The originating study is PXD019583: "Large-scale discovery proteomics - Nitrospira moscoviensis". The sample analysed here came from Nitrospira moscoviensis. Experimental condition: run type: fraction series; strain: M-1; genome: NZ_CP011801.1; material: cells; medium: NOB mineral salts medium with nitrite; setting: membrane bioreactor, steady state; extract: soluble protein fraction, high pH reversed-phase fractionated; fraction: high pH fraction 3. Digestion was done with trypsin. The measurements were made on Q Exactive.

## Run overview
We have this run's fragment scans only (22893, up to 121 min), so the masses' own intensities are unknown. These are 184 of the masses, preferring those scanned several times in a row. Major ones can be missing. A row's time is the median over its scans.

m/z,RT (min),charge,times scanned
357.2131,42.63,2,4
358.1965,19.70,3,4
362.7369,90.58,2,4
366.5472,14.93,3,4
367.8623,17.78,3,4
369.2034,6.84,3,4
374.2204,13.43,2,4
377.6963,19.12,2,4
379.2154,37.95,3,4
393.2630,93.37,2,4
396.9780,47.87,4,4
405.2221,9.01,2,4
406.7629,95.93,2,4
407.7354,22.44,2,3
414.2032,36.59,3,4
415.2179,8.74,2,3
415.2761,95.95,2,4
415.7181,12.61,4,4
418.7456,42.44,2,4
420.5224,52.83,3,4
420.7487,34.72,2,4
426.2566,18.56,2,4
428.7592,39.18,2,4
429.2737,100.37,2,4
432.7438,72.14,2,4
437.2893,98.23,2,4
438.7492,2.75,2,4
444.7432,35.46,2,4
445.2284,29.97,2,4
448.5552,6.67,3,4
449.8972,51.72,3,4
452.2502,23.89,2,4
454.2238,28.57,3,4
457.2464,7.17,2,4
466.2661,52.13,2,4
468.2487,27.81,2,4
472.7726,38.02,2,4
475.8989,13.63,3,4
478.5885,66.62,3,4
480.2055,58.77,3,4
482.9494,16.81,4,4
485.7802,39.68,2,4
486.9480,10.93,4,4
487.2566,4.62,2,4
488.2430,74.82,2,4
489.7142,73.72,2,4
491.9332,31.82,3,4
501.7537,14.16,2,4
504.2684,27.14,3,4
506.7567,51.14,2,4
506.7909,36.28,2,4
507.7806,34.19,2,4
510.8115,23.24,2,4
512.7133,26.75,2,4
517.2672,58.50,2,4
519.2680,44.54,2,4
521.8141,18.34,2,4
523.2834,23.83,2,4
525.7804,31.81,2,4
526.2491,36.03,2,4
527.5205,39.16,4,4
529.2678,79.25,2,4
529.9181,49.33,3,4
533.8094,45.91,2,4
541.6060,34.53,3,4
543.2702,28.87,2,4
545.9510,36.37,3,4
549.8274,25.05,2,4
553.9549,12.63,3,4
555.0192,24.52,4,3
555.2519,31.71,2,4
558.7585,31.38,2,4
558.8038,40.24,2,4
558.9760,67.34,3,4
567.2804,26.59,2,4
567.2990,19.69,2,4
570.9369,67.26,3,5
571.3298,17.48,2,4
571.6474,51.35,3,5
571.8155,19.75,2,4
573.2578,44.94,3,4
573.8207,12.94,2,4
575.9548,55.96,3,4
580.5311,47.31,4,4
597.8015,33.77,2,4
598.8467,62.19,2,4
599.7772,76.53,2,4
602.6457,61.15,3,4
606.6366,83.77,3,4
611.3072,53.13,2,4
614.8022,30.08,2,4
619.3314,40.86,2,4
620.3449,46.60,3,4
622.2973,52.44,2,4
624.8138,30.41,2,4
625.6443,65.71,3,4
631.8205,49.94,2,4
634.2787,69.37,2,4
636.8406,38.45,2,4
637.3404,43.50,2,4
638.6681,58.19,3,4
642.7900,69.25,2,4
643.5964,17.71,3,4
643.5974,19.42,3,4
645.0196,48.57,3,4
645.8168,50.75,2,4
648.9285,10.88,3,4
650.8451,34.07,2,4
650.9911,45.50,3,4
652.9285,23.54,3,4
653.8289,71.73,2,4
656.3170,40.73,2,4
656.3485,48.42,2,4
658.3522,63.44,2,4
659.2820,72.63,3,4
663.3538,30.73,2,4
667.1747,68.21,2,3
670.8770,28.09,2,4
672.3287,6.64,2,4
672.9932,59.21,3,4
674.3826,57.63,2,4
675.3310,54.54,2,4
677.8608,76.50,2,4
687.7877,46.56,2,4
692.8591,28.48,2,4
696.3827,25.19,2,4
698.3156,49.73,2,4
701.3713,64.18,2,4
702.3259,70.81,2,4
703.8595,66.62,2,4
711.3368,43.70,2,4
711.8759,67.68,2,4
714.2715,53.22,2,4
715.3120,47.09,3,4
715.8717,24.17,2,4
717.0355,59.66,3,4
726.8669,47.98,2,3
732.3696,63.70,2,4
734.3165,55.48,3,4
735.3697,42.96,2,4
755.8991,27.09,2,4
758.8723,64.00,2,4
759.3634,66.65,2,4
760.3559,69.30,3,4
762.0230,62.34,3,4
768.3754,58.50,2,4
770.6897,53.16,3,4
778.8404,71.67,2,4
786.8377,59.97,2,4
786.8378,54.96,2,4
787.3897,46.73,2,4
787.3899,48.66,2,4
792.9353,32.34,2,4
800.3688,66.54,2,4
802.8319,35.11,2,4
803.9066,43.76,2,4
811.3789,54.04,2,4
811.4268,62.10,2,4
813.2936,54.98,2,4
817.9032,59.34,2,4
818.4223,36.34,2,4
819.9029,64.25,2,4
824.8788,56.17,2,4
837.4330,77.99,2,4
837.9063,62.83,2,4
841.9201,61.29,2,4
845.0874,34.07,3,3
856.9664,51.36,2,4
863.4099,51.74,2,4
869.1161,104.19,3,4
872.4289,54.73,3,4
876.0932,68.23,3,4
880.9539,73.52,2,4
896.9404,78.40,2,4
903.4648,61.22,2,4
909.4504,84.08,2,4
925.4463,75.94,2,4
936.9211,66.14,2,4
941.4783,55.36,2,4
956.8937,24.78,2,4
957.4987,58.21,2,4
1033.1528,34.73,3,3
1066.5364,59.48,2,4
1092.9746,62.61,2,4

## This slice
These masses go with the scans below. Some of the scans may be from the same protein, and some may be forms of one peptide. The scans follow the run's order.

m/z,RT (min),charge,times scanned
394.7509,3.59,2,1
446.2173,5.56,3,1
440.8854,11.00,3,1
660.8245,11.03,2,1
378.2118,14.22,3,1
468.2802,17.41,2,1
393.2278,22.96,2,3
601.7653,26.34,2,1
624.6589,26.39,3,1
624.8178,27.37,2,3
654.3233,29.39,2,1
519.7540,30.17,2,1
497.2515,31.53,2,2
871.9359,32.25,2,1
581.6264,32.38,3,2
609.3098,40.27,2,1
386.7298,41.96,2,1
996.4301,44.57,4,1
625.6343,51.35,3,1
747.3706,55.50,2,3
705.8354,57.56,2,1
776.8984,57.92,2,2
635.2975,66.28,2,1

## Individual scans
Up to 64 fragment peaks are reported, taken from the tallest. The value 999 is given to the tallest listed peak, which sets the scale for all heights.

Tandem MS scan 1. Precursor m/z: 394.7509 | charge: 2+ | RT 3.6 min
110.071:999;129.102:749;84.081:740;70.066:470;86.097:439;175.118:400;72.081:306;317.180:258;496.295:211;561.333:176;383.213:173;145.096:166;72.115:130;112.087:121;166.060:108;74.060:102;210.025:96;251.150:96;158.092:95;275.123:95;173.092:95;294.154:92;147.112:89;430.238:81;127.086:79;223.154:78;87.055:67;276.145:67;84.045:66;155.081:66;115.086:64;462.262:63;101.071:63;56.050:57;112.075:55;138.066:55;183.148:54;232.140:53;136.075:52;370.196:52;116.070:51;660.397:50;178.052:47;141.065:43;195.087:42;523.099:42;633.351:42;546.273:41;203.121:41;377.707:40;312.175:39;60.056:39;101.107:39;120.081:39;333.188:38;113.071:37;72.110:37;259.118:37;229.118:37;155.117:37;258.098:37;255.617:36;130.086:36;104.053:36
Possible sequences: {"KVVTVSR": 0.90}
Ions assigned: 72.08 immonium V | 74.06 immonium T | 84.08 immonium K-NH3 | 101.11 a1 | 112.09 immonium R-NH3 | 158.09 y1-NH3 | 175.12 y1 | 462.26 y4 | 561.33 y5 | 660.40 y6

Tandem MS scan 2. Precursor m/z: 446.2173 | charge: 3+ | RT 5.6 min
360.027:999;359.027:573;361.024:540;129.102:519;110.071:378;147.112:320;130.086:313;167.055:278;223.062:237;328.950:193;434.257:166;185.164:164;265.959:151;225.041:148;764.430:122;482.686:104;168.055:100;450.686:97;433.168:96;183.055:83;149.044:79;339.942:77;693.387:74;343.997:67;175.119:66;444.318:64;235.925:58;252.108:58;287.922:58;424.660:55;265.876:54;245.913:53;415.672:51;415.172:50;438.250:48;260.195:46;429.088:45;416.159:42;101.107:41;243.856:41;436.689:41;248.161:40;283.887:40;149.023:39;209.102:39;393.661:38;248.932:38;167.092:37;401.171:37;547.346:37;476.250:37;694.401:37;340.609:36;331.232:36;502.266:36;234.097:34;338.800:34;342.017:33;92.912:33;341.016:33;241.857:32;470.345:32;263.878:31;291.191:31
Possible sequences: {"GGHM[Oxidation]QNDHALLK": 0.99}
Ions assigned: 101.11 immonium K | 110.07 immonium H | 129.10 y1-H2O | 130.09 y1-NH3 | 147.11 y1 | 234.10 b3-H2O | 252.11 b3 | 260.20 y2 | 291.19 y5(2+) | 444.32 y4 | 482.69 b9(2+)

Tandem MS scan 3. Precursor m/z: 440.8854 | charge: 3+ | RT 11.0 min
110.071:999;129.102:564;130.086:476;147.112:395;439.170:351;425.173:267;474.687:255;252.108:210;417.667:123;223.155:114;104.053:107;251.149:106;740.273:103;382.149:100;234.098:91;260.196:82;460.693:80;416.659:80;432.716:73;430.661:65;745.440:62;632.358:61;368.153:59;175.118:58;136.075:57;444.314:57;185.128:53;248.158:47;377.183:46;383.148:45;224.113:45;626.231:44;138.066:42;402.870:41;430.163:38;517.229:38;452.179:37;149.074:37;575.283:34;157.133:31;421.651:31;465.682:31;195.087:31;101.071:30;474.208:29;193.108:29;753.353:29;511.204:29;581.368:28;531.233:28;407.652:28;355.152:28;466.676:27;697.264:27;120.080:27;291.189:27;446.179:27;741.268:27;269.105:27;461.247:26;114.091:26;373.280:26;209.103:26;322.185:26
Compared with scan 2, the neutral mass is about 16.00 Da lighter. Recurring here: that scan's b3, y1, y2, y4 and y5(2+). Moved by the same mass, divided by the ion's charge: that scan's b9(2+) to 474.69.
Possible sequences: {"GGHMQNDHALLK": 0.99}
Ions assigned: 101.07 immonium Q | 104.05 immonium M | 110.07 immonium H | 129.10 y1-H2O | 130.09 y1-NH3 | 147.11 y1 | 157.13 AL-CO internal | 185.13 AL internal | 195.09 GH internal | 209.10 HA internal | 224.11 a3 | 234.10 b3-H2O | 252.11 b3 | 260.20 y2 | 269.11 HM internal | 291.19 y5(2+) | 322.19 HAL internal | 355.15 a4 | 373.28 y3 | 383.15 b4 | 402.87 y10(3+) | 430.16 b8-H2O(2+) | 430.66 b8-NH3(2+) | 439.17 b8(2+) | 444.31 y4 | 461.25 y8-NH3(2+) | 465.68 b9-H2O(2+) | 474.69 b9(2+) | 511.20 b5 | 531.23 b10(2+) | 581.37 y5 | 740.27 b7

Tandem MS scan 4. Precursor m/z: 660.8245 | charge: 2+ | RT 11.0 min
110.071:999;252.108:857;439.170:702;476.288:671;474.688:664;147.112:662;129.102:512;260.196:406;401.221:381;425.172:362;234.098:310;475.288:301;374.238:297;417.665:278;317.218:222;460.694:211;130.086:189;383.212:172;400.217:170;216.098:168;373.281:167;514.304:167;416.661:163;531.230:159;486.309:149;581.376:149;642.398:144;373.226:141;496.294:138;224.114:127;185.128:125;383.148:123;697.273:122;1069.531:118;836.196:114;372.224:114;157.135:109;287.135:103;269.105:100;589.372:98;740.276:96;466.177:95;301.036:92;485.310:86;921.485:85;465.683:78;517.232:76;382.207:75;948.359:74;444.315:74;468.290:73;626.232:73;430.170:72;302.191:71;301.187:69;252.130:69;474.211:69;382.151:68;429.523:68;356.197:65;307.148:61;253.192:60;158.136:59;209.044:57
The same neutral mass as scan 3, at another charge and at about the same time. Shared peaks include that scan's b8(2+), b9(2+), b10(2+), y1, y2, y3, y4 and y5.
Possible sequences: {"GGHMQNDHALLK": 0.99}
Ions assigned: 110.07 immonium H | 129.10 y1-H2O | 130.09 y1-NH3 | 147.11 y1 | 157.14 AL-CO internal | 185.13 AL internal | 224.11 a3 | 234.10 b3-H2O | 252.11 b3 | 260.20 y2 | 269.11 HM internal | 373.28 y3 | 383.15 b4 | 430.17 b8-H2O(2+) | 439.17 b8(2+) | 444.32 y4 | 465.68 b9-H2O(2+) | 466.18 b9-NH3(2+) | 474.69 b9(2+) | 531.23 b10(2+) | 581.38 y5 | 740.28 b7 | 1069.53 y9

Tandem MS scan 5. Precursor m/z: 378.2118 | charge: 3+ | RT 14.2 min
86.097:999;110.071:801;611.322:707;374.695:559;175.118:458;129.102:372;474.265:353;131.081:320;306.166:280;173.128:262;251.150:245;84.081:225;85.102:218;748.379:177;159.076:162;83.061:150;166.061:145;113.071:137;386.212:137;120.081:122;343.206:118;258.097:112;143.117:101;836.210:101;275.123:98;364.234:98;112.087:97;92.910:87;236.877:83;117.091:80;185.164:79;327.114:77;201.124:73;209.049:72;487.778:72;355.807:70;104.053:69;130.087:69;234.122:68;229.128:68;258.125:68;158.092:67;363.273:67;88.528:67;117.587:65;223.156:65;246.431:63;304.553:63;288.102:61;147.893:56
Possible sequences: {"ASLLHHEVAR": 0.99}
Ions assigned: 86.10 immonium L/I | 110.07 immonium H | 112.09 immonium R-NH3 | 131.08 a2 | 158.09 y1-NH3 | 159.08 b2 | 173.13 SL-CO internal | 175.12 y1 | 201.12 SL internal | 223.16 LH-CO internal | 229.13 y2-NH3 | 251.15 LH internal | 275.12 HH internal | 306.17 y5(2+) | 364.23 LLH internal | 374.70 y6(2+) | 474.27 y4 | 487.78 y8(2+) | 611.32 y5 | 748.38 y6

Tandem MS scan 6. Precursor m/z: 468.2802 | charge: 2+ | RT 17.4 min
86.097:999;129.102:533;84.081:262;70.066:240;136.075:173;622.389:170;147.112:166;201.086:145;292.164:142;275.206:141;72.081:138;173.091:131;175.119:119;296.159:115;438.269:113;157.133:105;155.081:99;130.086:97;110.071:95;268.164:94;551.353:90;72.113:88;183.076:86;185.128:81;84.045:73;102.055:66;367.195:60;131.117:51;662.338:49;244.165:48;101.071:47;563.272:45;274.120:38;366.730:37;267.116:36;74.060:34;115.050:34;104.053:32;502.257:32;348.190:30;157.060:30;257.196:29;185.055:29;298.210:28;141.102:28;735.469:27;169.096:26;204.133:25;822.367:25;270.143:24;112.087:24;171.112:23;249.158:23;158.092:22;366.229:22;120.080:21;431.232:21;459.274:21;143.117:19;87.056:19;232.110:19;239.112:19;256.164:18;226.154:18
Possible sequences: {"EAIALYKK": 0.99}
Ions assigned: 84.05 immonium E-H2O | 84.08 immonium K-NH3 | 86.10 immonium L/I | 102.06 a1 | 129.10 y1-H2O | 130.09 y1-NH3 | 136.08 immonium Y | 147.11 y1 | 157.13 AI-CO internal | 173.09 a2 | 183.08 b2-H2O | 185.13 AI internal | 201.09 b2 | 256.16 AIA internal | 257.20 y2-H2O | 275.21 y2 | 292.16 YK internal | 296.16 b3-H2O | 298.21 IAL internal | 348.19 ALY internal | 367.20 b4-H2O | 438.27 y3 | 459.27 precursor-H2O(2+) | 551.35 y4 | 622.39 y5 | 735.47 y6

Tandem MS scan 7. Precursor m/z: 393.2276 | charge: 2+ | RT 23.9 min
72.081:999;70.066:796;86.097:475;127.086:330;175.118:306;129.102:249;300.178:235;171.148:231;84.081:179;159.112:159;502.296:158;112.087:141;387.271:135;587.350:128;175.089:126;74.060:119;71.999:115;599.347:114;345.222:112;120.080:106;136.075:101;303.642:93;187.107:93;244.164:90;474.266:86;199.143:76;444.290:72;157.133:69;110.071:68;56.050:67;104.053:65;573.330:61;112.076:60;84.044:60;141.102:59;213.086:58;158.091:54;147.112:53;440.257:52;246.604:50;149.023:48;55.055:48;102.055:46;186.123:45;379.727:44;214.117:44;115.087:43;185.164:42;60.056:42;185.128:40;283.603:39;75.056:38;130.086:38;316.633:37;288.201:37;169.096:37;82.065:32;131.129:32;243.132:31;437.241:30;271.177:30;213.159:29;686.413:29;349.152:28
Possible sequences: {"VSPDVLR": 0.80, "none of these": 0.20}
Ions assigned: 70.07 immonium P | 72.08 immonium V | 86.10 immonium L/I | 112.09 immonium R-NH3 | 158.09 y1-NH3 | 159.11 a2 | 169.10 b2-H2O | 175.12 y1 | 185.16 VL-CO internal | 187.11 b2 | 213.09 PD internal | 213.16 VL internal | 271.18 y2-NH3 | 288.20 y2 | 300.18 y5(2+) | 387.27 y3 | 502.30 y4 | 599.35 y5

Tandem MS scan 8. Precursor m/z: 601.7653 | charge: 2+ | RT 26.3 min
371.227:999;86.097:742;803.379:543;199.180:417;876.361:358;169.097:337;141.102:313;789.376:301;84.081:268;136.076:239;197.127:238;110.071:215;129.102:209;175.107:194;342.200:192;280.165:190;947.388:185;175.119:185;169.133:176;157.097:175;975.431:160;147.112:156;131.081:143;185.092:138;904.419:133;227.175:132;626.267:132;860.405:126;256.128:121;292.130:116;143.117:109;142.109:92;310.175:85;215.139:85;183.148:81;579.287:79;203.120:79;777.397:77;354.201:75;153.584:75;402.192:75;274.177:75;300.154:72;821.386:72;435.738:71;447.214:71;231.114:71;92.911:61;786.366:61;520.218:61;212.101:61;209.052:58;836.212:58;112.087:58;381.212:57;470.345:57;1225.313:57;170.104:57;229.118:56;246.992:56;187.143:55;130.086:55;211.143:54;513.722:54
Possible sequences: {"SAPASYYC[Carbamidomethyl]AGR": 0.90}
Ions assigned: 112.09 immonium R-NH3 | 131.08 a2 | 136.08 immonium Y | 175.12 y1 | 256.13 b3 | 513.72 y9-H2O(2+) | 626.27 y5 | 876.36 y7 | 947.39 y8

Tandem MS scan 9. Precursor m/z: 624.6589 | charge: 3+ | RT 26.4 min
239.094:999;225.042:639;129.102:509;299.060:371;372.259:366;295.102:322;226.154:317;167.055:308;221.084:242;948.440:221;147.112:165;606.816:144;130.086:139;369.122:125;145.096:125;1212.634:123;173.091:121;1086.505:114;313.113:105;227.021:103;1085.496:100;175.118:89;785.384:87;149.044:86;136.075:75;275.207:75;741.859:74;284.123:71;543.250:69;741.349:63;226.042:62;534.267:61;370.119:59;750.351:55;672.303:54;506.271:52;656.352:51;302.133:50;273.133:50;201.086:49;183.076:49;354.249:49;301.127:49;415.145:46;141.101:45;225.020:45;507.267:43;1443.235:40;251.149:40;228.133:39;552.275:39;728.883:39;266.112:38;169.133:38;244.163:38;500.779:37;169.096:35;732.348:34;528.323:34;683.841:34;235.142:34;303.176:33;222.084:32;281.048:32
Possible sequences: {"EATLHYLTRPSDDPKK isolated at M+1": 0.90}
Ions assigned: 129.10 y1-H2O | 130.09 y1-NH3 | 136.08 immonium Y | 147.11 y1 | 173.09 a2 | 183.08 b2-H2O | 201.09 b2 | 235.14 y4-H2O(2+) | 275.21 y2 | 284.12 b3-H2O | 302.13 b3 | 354.25 y3-H2O | 372.26 y3 | 534.27 b5-H2O | 552.28 b5 | 683.84 b12-H2O(2+) | 728.88 y12(2+) | 741.35 b13-H2O(2+) | 750.35 b13(2+)

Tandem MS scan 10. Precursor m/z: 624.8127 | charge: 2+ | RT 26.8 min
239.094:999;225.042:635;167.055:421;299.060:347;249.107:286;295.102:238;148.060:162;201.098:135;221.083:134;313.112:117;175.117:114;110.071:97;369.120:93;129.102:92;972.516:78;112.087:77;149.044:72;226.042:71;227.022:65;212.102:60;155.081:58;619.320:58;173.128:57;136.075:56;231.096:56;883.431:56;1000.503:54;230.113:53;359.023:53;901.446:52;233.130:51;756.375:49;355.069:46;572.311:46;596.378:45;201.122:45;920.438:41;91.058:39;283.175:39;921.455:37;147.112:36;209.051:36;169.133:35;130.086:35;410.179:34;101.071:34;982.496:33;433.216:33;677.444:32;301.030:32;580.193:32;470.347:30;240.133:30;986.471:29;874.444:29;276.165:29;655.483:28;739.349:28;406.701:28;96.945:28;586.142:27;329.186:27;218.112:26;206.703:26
Possible sequences: {"AGTVSRPMTVTE": 0.99}
Ions assigned: 101.07 a2 | 112.09 immonium R-NH3 | 148.06 y1 | 212.10 b3-H2O | 230.11 b3 | 231.10 y2-H2O | 249.11 y2 | 572.31 b6 | 883.43 b9-H2O | 901.45 b9 | 920.44 y8

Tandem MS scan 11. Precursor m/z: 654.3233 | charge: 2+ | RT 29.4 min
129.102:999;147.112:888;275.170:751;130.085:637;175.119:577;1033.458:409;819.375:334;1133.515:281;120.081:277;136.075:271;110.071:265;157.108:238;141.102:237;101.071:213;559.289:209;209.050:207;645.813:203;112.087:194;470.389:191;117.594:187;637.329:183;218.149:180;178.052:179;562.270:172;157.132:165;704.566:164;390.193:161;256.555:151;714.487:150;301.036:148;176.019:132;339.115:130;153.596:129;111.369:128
Possible sequences: {"RPASFMEVDGAK": 0.99}
Ions assigned: 112.09 immonium R-NH3 | 120.08 immonium F | 129.10 y1-H2O | 130.09 y1-NH3 | 147.11 y1 | 218.15 y2 | 275.17 y3 | 390.19 y4 | 559.29 b5 | 645.81 precursor-NH3(2+) | 819.38 b7 | 1033.46 b9 | 1133.52 y11-H2O

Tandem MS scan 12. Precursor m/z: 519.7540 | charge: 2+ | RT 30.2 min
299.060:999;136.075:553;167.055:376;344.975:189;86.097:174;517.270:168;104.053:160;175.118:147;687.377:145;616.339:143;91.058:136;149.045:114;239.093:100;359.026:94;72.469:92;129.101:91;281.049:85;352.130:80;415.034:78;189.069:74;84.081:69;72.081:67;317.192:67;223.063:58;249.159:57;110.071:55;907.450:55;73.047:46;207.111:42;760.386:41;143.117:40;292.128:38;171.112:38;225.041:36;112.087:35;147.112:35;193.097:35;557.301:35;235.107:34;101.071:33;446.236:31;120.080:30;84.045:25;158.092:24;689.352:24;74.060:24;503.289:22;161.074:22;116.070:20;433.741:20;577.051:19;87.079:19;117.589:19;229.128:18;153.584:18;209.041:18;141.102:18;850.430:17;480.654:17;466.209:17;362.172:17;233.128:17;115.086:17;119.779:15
Possible sequences: {"MGYAVAEAAR": 0.99}
Ions assigned: 72.08 immonium V | 84.05 immonium E-H2O | 104.05 immonium M | 112.09 immonium R-NH3 | 136.08 immonium Y | 158.09 y1-NH3 | 161.07 a2 | 175.12 y1 | 189.07 b2 | 229.13 y2-NH3 | 292.13 GYA internal | 317.19 y3 | 352.13 b3 | 446.24 y4 | 517.27 y5 | 616.34 y6 | 687.38 y7 | 850.43 y8 | 907.45 y9

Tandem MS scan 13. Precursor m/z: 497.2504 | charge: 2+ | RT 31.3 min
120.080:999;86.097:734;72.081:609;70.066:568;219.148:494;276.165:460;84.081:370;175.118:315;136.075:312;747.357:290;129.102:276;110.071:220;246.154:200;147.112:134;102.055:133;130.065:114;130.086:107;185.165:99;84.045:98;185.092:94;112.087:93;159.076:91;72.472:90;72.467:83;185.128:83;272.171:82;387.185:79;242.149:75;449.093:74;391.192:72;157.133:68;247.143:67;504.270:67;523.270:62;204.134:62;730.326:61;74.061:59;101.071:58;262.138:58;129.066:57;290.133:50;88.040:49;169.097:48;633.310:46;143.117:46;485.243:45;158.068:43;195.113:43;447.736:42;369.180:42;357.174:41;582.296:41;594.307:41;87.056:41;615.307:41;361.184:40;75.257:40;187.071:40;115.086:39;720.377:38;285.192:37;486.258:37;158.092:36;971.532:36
Possible sequences: {"FVNELDTR": 0.99}
Ions assigned: 72.08 immonium V | 74.06 immonium T | 84.05 immonium E-H2O | 86.10 immonium L/I | 87.06 immonium N | 88.04 immonium D | 102.06 immonium E | 112.09 immonium R-NH3 | 120.08 immonium F | 158.09 y1-NH3 | 175.12 y1 | 219.15 a2 | 247.14 b2 | 276.17 y2 | 357.17 NEL internal | 361.18 b3 | 391.19 y3 | 486.26 y4-H2O | 504.27 y4 | 615.31 y5-H2O | 633.31 y5 | 730.33 y6-NH3 | 747.36 y6

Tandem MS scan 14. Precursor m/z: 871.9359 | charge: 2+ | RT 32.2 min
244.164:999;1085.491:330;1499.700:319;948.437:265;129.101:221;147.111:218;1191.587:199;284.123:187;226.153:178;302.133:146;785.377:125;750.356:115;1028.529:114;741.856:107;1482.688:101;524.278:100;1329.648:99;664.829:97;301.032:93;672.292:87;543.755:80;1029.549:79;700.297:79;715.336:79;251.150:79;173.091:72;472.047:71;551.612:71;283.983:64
Possible sequences: {"EATLHYLTRPSDDPK": 0.90}
Ions assigned: 129.10 y1-H2O | 147.11 y1 | 173.09 a2 | 226.15 y2-H2O | 244.16 y2 | 251.15 LH internal | 284.12 b3-H2O | 302.13 b3 | 664.83 y11(2+) | 715.34 b6 | 750.36 b13(2+) | 1028.53 y9 | 1191.59 y10 | 1482.69 b13-NH3 | 1499.70 b13

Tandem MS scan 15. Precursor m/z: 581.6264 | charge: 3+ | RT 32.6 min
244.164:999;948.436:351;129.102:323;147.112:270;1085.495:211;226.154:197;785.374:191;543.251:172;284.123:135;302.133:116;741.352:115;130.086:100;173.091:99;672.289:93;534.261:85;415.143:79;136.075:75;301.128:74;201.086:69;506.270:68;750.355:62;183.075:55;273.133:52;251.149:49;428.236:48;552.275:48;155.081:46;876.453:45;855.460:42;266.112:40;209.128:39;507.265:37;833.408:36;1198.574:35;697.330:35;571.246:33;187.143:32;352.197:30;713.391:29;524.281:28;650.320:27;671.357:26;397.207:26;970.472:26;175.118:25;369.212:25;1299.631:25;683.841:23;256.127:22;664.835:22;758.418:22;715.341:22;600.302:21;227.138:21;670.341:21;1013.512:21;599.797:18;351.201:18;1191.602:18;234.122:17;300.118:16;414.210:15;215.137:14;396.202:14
Same neutral mass as scan 14, in a different charge state and at about the same time. The peaks in common include scan 14's b3, b6, b13(2+), y1, y2, y10 and y11(2+).
Possible sequences: {"EATLHYLTRPSDDPK": 0.99}
Ions assigned: 129.10 y1-H2O | 130.09 y1-NH3 | 136.08 immonium Y | 147.11 y1 | 173.09 a2 | 183.08 b2-H2O | 187.14 TL-CO internal | 201.09 b2 | 215.14 TL internal | 226.15 y2-H2O | 227.14 y2-NH3 | 244.16 y2 | 251.15 LH internal | 273.13 HY-CO internal | 284.12 b3-H2O | 300.12 PSD internal | 301.13 HY internal | 302.13 b3 | 352.20 TLH internal | 397.21 b4-H2O | 414.21 LHY internal | 415.14 PSDD internal | 524.28 a5 | 534.26 b5-H2O | 552.28 b5 | 664.84 y11(2+) | 683.84 b12-H2O(2+) | 697.33 b6-H2O | 715.34 b6 | 741.35 b13-H2O(2+) | 750.36 b13(2+) | 1191.60 y10

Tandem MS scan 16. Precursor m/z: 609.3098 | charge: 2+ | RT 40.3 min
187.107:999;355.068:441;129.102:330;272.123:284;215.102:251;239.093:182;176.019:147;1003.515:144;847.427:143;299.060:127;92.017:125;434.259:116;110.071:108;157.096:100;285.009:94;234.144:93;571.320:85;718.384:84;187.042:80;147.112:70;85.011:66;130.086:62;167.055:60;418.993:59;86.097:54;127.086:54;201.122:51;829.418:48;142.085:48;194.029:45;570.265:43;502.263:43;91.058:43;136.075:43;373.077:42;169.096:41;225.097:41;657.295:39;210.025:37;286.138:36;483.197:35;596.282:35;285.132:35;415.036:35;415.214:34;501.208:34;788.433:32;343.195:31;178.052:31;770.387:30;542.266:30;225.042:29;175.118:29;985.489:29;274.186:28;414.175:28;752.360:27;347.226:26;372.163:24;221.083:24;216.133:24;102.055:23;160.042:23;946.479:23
Possible sequences: {"DVGVEFHSLSK": 0.99}
Ions assigned: 86.10 immonium L/I | 102.06 immonium E | 110.07 immonium H | 129.10 y1-H2O | 130.09 y1-NH3 | 147.11 y1 | 157.10 VG internal | 187.11 a2 | 201.12 SL internal | 215.10 b2 | 216.13 y2-H2O | 225.10 HS internal | 234.14 y2 | 272.12 b3 | 285.13 FH internal | 286.14 GVE internal | 347.23 y3 | 372.16 FHS internal | 414.18 EFH internal | 415.21 y7-H2O(2+) | 434.26 y4 | 501.21 EFHS internal | 502.26 y9(2+) | 571.32 y5 | 718.38 y6 | 829.42 y7-H2O | 847.43 y7 | 1003.52 y9

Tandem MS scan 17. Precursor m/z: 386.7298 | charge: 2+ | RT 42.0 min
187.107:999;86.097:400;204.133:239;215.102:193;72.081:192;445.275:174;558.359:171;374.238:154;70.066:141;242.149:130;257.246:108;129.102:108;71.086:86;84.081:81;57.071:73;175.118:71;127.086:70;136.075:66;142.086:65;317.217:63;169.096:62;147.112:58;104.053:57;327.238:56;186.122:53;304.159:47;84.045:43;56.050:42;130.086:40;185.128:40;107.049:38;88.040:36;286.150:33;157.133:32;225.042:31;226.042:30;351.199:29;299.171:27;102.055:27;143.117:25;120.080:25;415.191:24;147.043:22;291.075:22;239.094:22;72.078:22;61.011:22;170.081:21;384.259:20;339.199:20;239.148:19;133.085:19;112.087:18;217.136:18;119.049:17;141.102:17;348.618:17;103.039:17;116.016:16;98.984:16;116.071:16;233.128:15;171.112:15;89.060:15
Possible sequences: {"DVLAGLGK": 0.99}
Ions assigned: 72.08 immonium V | 84.08 immonium K-NH3 | 86.10 immonium L/I | 88.04 a1 | 129.10 y1-H2O | 130.09 y1-NH3 | 143.12 GL-CO internal | 147.11 y1 | 157.13 LA-CO internal | 171.11 GL internal | 185.13 LA internal | 186.12 y2-H2O | 187.11 a2 | 204.13 y2 | 215.10 b2 | 242.15 LAG internal | 299.17 AGLG internal | 317.22 y3 | 374.24 y4 | 445.28 y5 | 558.36 y6

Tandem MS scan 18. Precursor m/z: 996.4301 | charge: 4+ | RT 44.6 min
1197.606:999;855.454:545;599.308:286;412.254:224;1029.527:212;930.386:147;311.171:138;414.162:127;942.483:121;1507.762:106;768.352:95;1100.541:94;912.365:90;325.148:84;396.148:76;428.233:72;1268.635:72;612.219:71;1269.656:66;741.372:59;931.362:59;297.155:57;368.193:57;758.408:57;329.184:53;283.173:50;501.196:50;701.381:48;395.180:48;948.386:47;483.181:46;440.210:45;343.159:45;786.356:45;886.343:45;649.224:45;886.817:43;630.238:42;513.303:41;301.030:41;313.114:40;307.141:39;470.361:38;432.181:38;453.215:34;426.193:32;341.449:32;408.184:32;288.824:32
Possible sequences: unidentified

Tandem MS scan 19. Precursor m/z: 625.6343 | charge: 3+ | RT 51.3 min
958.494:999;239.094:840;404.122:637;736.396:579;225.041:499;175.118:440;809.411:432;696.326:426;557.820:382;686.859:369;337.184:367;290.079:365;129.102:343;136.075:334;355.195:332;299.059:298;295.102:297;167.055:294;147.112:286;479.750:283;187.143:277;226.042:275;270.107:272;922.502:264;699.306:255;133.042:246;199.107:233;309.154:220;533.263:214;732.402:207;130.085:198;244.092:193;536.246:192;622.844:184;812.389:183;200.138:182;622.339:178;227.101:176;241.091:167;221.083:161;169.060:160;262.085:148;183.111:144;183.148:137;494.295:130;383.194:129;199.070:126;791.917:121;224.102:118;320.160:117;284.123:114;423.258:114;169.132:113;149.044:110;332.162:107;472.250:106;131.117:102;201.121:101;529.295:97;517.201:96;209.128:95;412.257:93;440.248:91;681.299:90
Possible sequences: {"EGTIC[Carbamidomethyl]ENLPETHAYLK": 0.90}
Ions assigned: 129.10 y1-H2O | 130.09 y1-NH3 | 133.04 immonium C(cam) | 136.08 immonium Y | 147.11 y1 | 169.06 b2-H2O | 270.11 b3-H2O | 383.19 b4-H2O | 423.26 y3 | 479.75 y8(2+) | 494.30 y4 | 732.40 y6 | 958.49 y8

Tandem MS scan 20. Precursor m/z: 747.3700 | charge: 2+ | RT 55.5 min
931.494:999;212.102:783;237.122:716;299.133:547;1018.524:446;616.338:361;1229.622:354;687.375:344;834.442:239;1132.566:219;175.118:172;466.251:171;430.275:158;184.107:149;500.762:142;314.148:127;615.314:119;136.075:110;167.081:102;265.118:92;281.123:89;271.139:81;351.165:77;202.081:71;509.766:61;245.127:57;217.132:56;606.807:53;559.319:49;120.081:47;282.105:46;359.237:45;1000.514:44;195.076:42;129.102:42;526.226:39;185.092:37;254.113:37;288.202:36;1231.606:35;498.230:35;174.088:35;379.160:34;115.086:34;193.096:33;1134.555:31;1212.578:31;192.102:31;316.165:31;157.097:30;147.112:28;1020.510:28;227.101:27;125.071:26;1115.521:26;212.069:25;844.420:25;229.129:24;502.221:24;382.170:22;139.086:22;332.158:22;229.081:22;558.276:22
Possible sequences: {"TYPNSPFAGEAAIR": 0.99}
Ions assigned: 120.08 immonium F | 136.08 immonium Y | 157.10 SP-CO internal | 167.08 SP-H2O internal | 174.09 NS-CO internal | 175.12 y1 | 184.11 PN-CO internal | 185.09 SP internal | 202.08 NS internal | 212.10 PN internal | 217.13 PF-CO internal | 237.12 a2 | 245.13 PF internal | 265.12 b2 | 281.12 PNS-H2O internal | 288.20 y2 | 299.13 PNS internal | 314.15 SPF-H2O internal | 316.17 PFA internal | 332.16 SPF internal | 359.24 y3 | 430.28 y4 | 466.25 y9(2+) | 500.76 y10-H2O(2+) | 509.77 y10(2+) | 558.28 y11-NH3(2+) | 559.32 y5 | 606.81 y12-NH3(2+) | 615.31 y12(2+) | 616.34 y6 | 687.38 y7 | 834.44 y8 | 931.49 y9 | 1000.51 y10-H2O | 1018.52 y10 | 1132.57 y11 | 1229.62 y12

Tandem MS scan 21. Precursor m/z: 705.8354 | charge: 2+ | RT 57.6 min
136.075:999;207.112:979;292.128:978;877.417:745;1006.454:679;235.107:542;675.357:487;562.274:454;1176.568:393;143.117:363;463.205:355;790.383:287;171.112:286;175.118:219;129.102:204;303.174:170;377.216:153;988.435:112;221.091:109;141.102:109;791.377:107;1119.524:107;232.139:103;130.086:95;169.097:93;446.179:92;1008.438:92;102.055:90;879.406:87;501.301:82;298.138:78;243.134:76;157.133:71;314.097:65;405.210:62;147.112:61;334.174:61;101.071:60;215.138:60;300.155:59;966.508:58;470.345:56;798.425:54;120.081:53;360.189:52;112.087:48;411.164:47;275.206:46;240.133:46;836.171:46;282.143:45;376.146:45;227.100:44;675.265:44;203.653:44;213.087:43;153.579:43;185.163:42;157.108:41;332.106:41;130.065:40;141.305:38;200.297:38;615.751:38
Possible sequences: {"AYGLESDIVC[Carbamidomethyl]AGR": 0.99}
Ions assigned: 102.06 immonium E | 112.09 immonium R-NH3 | 136.08 immonium Y | 143.12 GL-CO internal | 157.11 y1-H2O | 171.11 GL internal | 175.12 y1 | 207.11 a2 | 215.14 LE-CO internal | 221.09 YG internal | 232.14 y2 | 235.11 b2 | 243.13 LE internal | 282.14 GLE-H2O internal | 292.13 b3 | 300.16 GLE internal | 303.17 y3 | 314.10 ESD-H2O internal | 332.11 ESD internal | 334.17 YGL internal | 377.22 a4 | 405.21 b4 | 446.18 y4-NH3 | 463.21 y4 | 562.27 y5 | 675.36 y6 | 790.38 y7 | 877.42 y8 | 1006.45 y9 | 1176.57 y11

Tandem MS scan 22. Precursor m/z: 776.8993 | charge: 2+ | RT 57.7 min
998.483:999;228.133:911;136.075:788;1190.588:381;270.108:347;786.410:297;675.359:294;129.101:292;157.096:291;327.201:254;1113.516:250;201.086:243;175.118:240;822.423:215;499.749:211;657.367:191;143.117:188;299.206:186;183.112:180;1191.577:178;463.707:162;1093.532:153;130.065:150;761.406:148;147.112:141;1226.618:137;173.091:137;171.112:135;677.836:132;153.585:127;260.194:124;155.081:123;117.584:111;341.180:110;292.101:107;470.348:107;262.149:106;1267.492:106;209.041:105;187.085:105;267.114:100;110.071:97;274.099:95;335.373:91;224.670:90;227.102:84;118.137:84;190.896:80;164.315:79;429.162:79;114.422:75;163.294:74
Possible sequences: {"GVAVIDPDEGPLASGR": 0.99}
Ions assigned: 129.10 a2 | 157.10 b2 | 175.12 y1 | 228.13 b3 | 299.21 a4 | 327.20 b4 | 499.75 y10(2+) | 657.37 y7 | 786.41 y8 | 998.48 y10 | 1113.52 y11 | 1226.62 y12

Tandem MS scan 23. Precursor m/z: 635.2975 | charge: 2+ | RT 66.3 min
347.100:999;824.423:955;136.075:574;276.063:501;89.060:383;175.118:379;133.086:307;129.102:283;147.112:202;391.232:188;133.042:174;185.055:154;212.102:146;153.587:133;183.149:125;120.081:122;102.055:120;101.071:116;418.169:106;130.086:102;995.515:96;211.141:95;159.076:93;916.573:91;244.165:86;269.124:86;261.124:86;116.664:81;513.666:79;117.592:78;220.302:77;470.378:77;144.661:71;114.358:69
Possible sequences: {"C[Carbamidomethyl]DAVPYLFER": 0.45, "none of these": 0.55}
Ions assigned: 102.06 immonium E | 120.08 immonium F | 133.04 a1 | 136.08 immonium Y | 175.12 y1 | 261.12 PY internal | 276.06 b2 | 347.10 b3 | 824.42 y6

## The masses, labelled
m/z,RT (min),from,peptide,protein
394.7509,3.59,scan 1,KVVTVSR,Putative Mannosyltransferase (A0A0K2GG51)
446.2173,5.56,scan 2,GGHM[Oxidation]QNDHALLK,sdhA or nadB
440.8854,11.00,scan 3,GGHMQNDHALLK,sdhA or nadB
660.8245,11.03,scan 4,GGHMQNDHALLK,sdhA or nadB
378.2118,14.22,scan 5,ASLLHHEVAR,"Putative Esterase, beta-lactamase family (A0A0K2G814)"
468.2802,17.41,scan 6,EAIALYKK,Uncharacterized protein (A0A0K2GGT6)
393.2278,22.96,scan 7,VSPDVLR (uncertain),"Putative Mannosyltransferase (A0A0K2GG51), if the peptide is right"
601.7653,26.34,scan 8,SAPASYYC[Carbamidomethyl]AGR,"Putative Esterase, beta-lactamase family (A0A0K2G814)"
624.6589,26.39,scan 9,EATLHYLTRPSDDPKK isolated at M+1,Uncharacterized protein (A0A0K2GGT6)
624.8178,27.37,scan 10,AGTVSRPMTVTE,coaBC
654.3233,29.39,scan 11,RPASFMEVDGAK,dapL
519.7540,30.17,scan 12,MGYAVAEAAR,coaBC
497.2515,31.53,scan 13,FVNELDTR,sdhA or nadB
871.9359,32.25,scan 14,EATLHYLTRPSDDPK,Uncharacterized protein (A0A0K2GGT6)
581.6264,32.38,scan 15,EATLHYLTRPSDDPK,Uncharacterized protein (A0A0K2GGT6)
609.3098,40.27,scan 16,DVGVEFHSLSK,dapL
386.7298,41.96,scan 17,DVLAGLGK,dapL
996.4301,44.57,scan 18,unknown,-
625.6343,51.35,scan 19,EGTIC[Carbamidomethyl]ENLPETHAYLK,treS
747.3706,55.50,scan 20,TYPNSPFAGEAAIR,Uncharacterized protein (A0A0K2GGT6)
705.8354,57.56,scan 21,AYGLESDIVC[Carbamidomethyl]AGR,Putative Mannosyltransferase (A0A0K2GG51)
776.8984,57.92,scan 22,GVAVIDPDEGPLASGR,coaBC
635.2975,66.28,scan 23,C[Carbamidomethyl]DAVPYLFER (only a guess),"treS, if the peptide is right"

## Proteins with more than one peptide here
- Scans 1 and 21: 2 peptides of Putative Mannosyltransferase (NITMOv2_3519, A0A0K2GG51). These scans cover residues 136-142 and 244-256 of its 372 residues. Scan 7 may belong here too.
- Scans 2, 3, 4 and 13: 2 peptides of Succinate dehydrogenase/fumarate reductase, flavoprotein subunit (sdhA or nadB, A0A0K2G833). These scans cover residues 150-161 and 347-354 of its 527 residues.
- Scans 5 and 8: 2 peptides of Putative Esterase, beta-lactamase family (NITMOv2_0634, A0A0K2G814). These scans cover residues 31-41 and 278-287 of its 383 residues.
- Scans 6, 9, 14, 15 and 20: 4 peptides of Uncharacterized protein (NITMOv2_3779, A0A0K2GGT6). These scans cover residues 71-86, 93-100 and 215-228 of its 256 residues.
- Scans 10, 12 and 22: 3 peptides of Coenzyme A biosynthesis bifunctional protein CoaBC (coaBC, A0A0K2GCB7). These scans cover residues 151-166, 222-231 and 406-417 of its 417 residues.
- Scans 11, 16 and 17: 3 peptides of Aminotransferase (dapL, A0A0K2G7A0). These scans cover residues 221-243 and 260-267 of its 391 residues.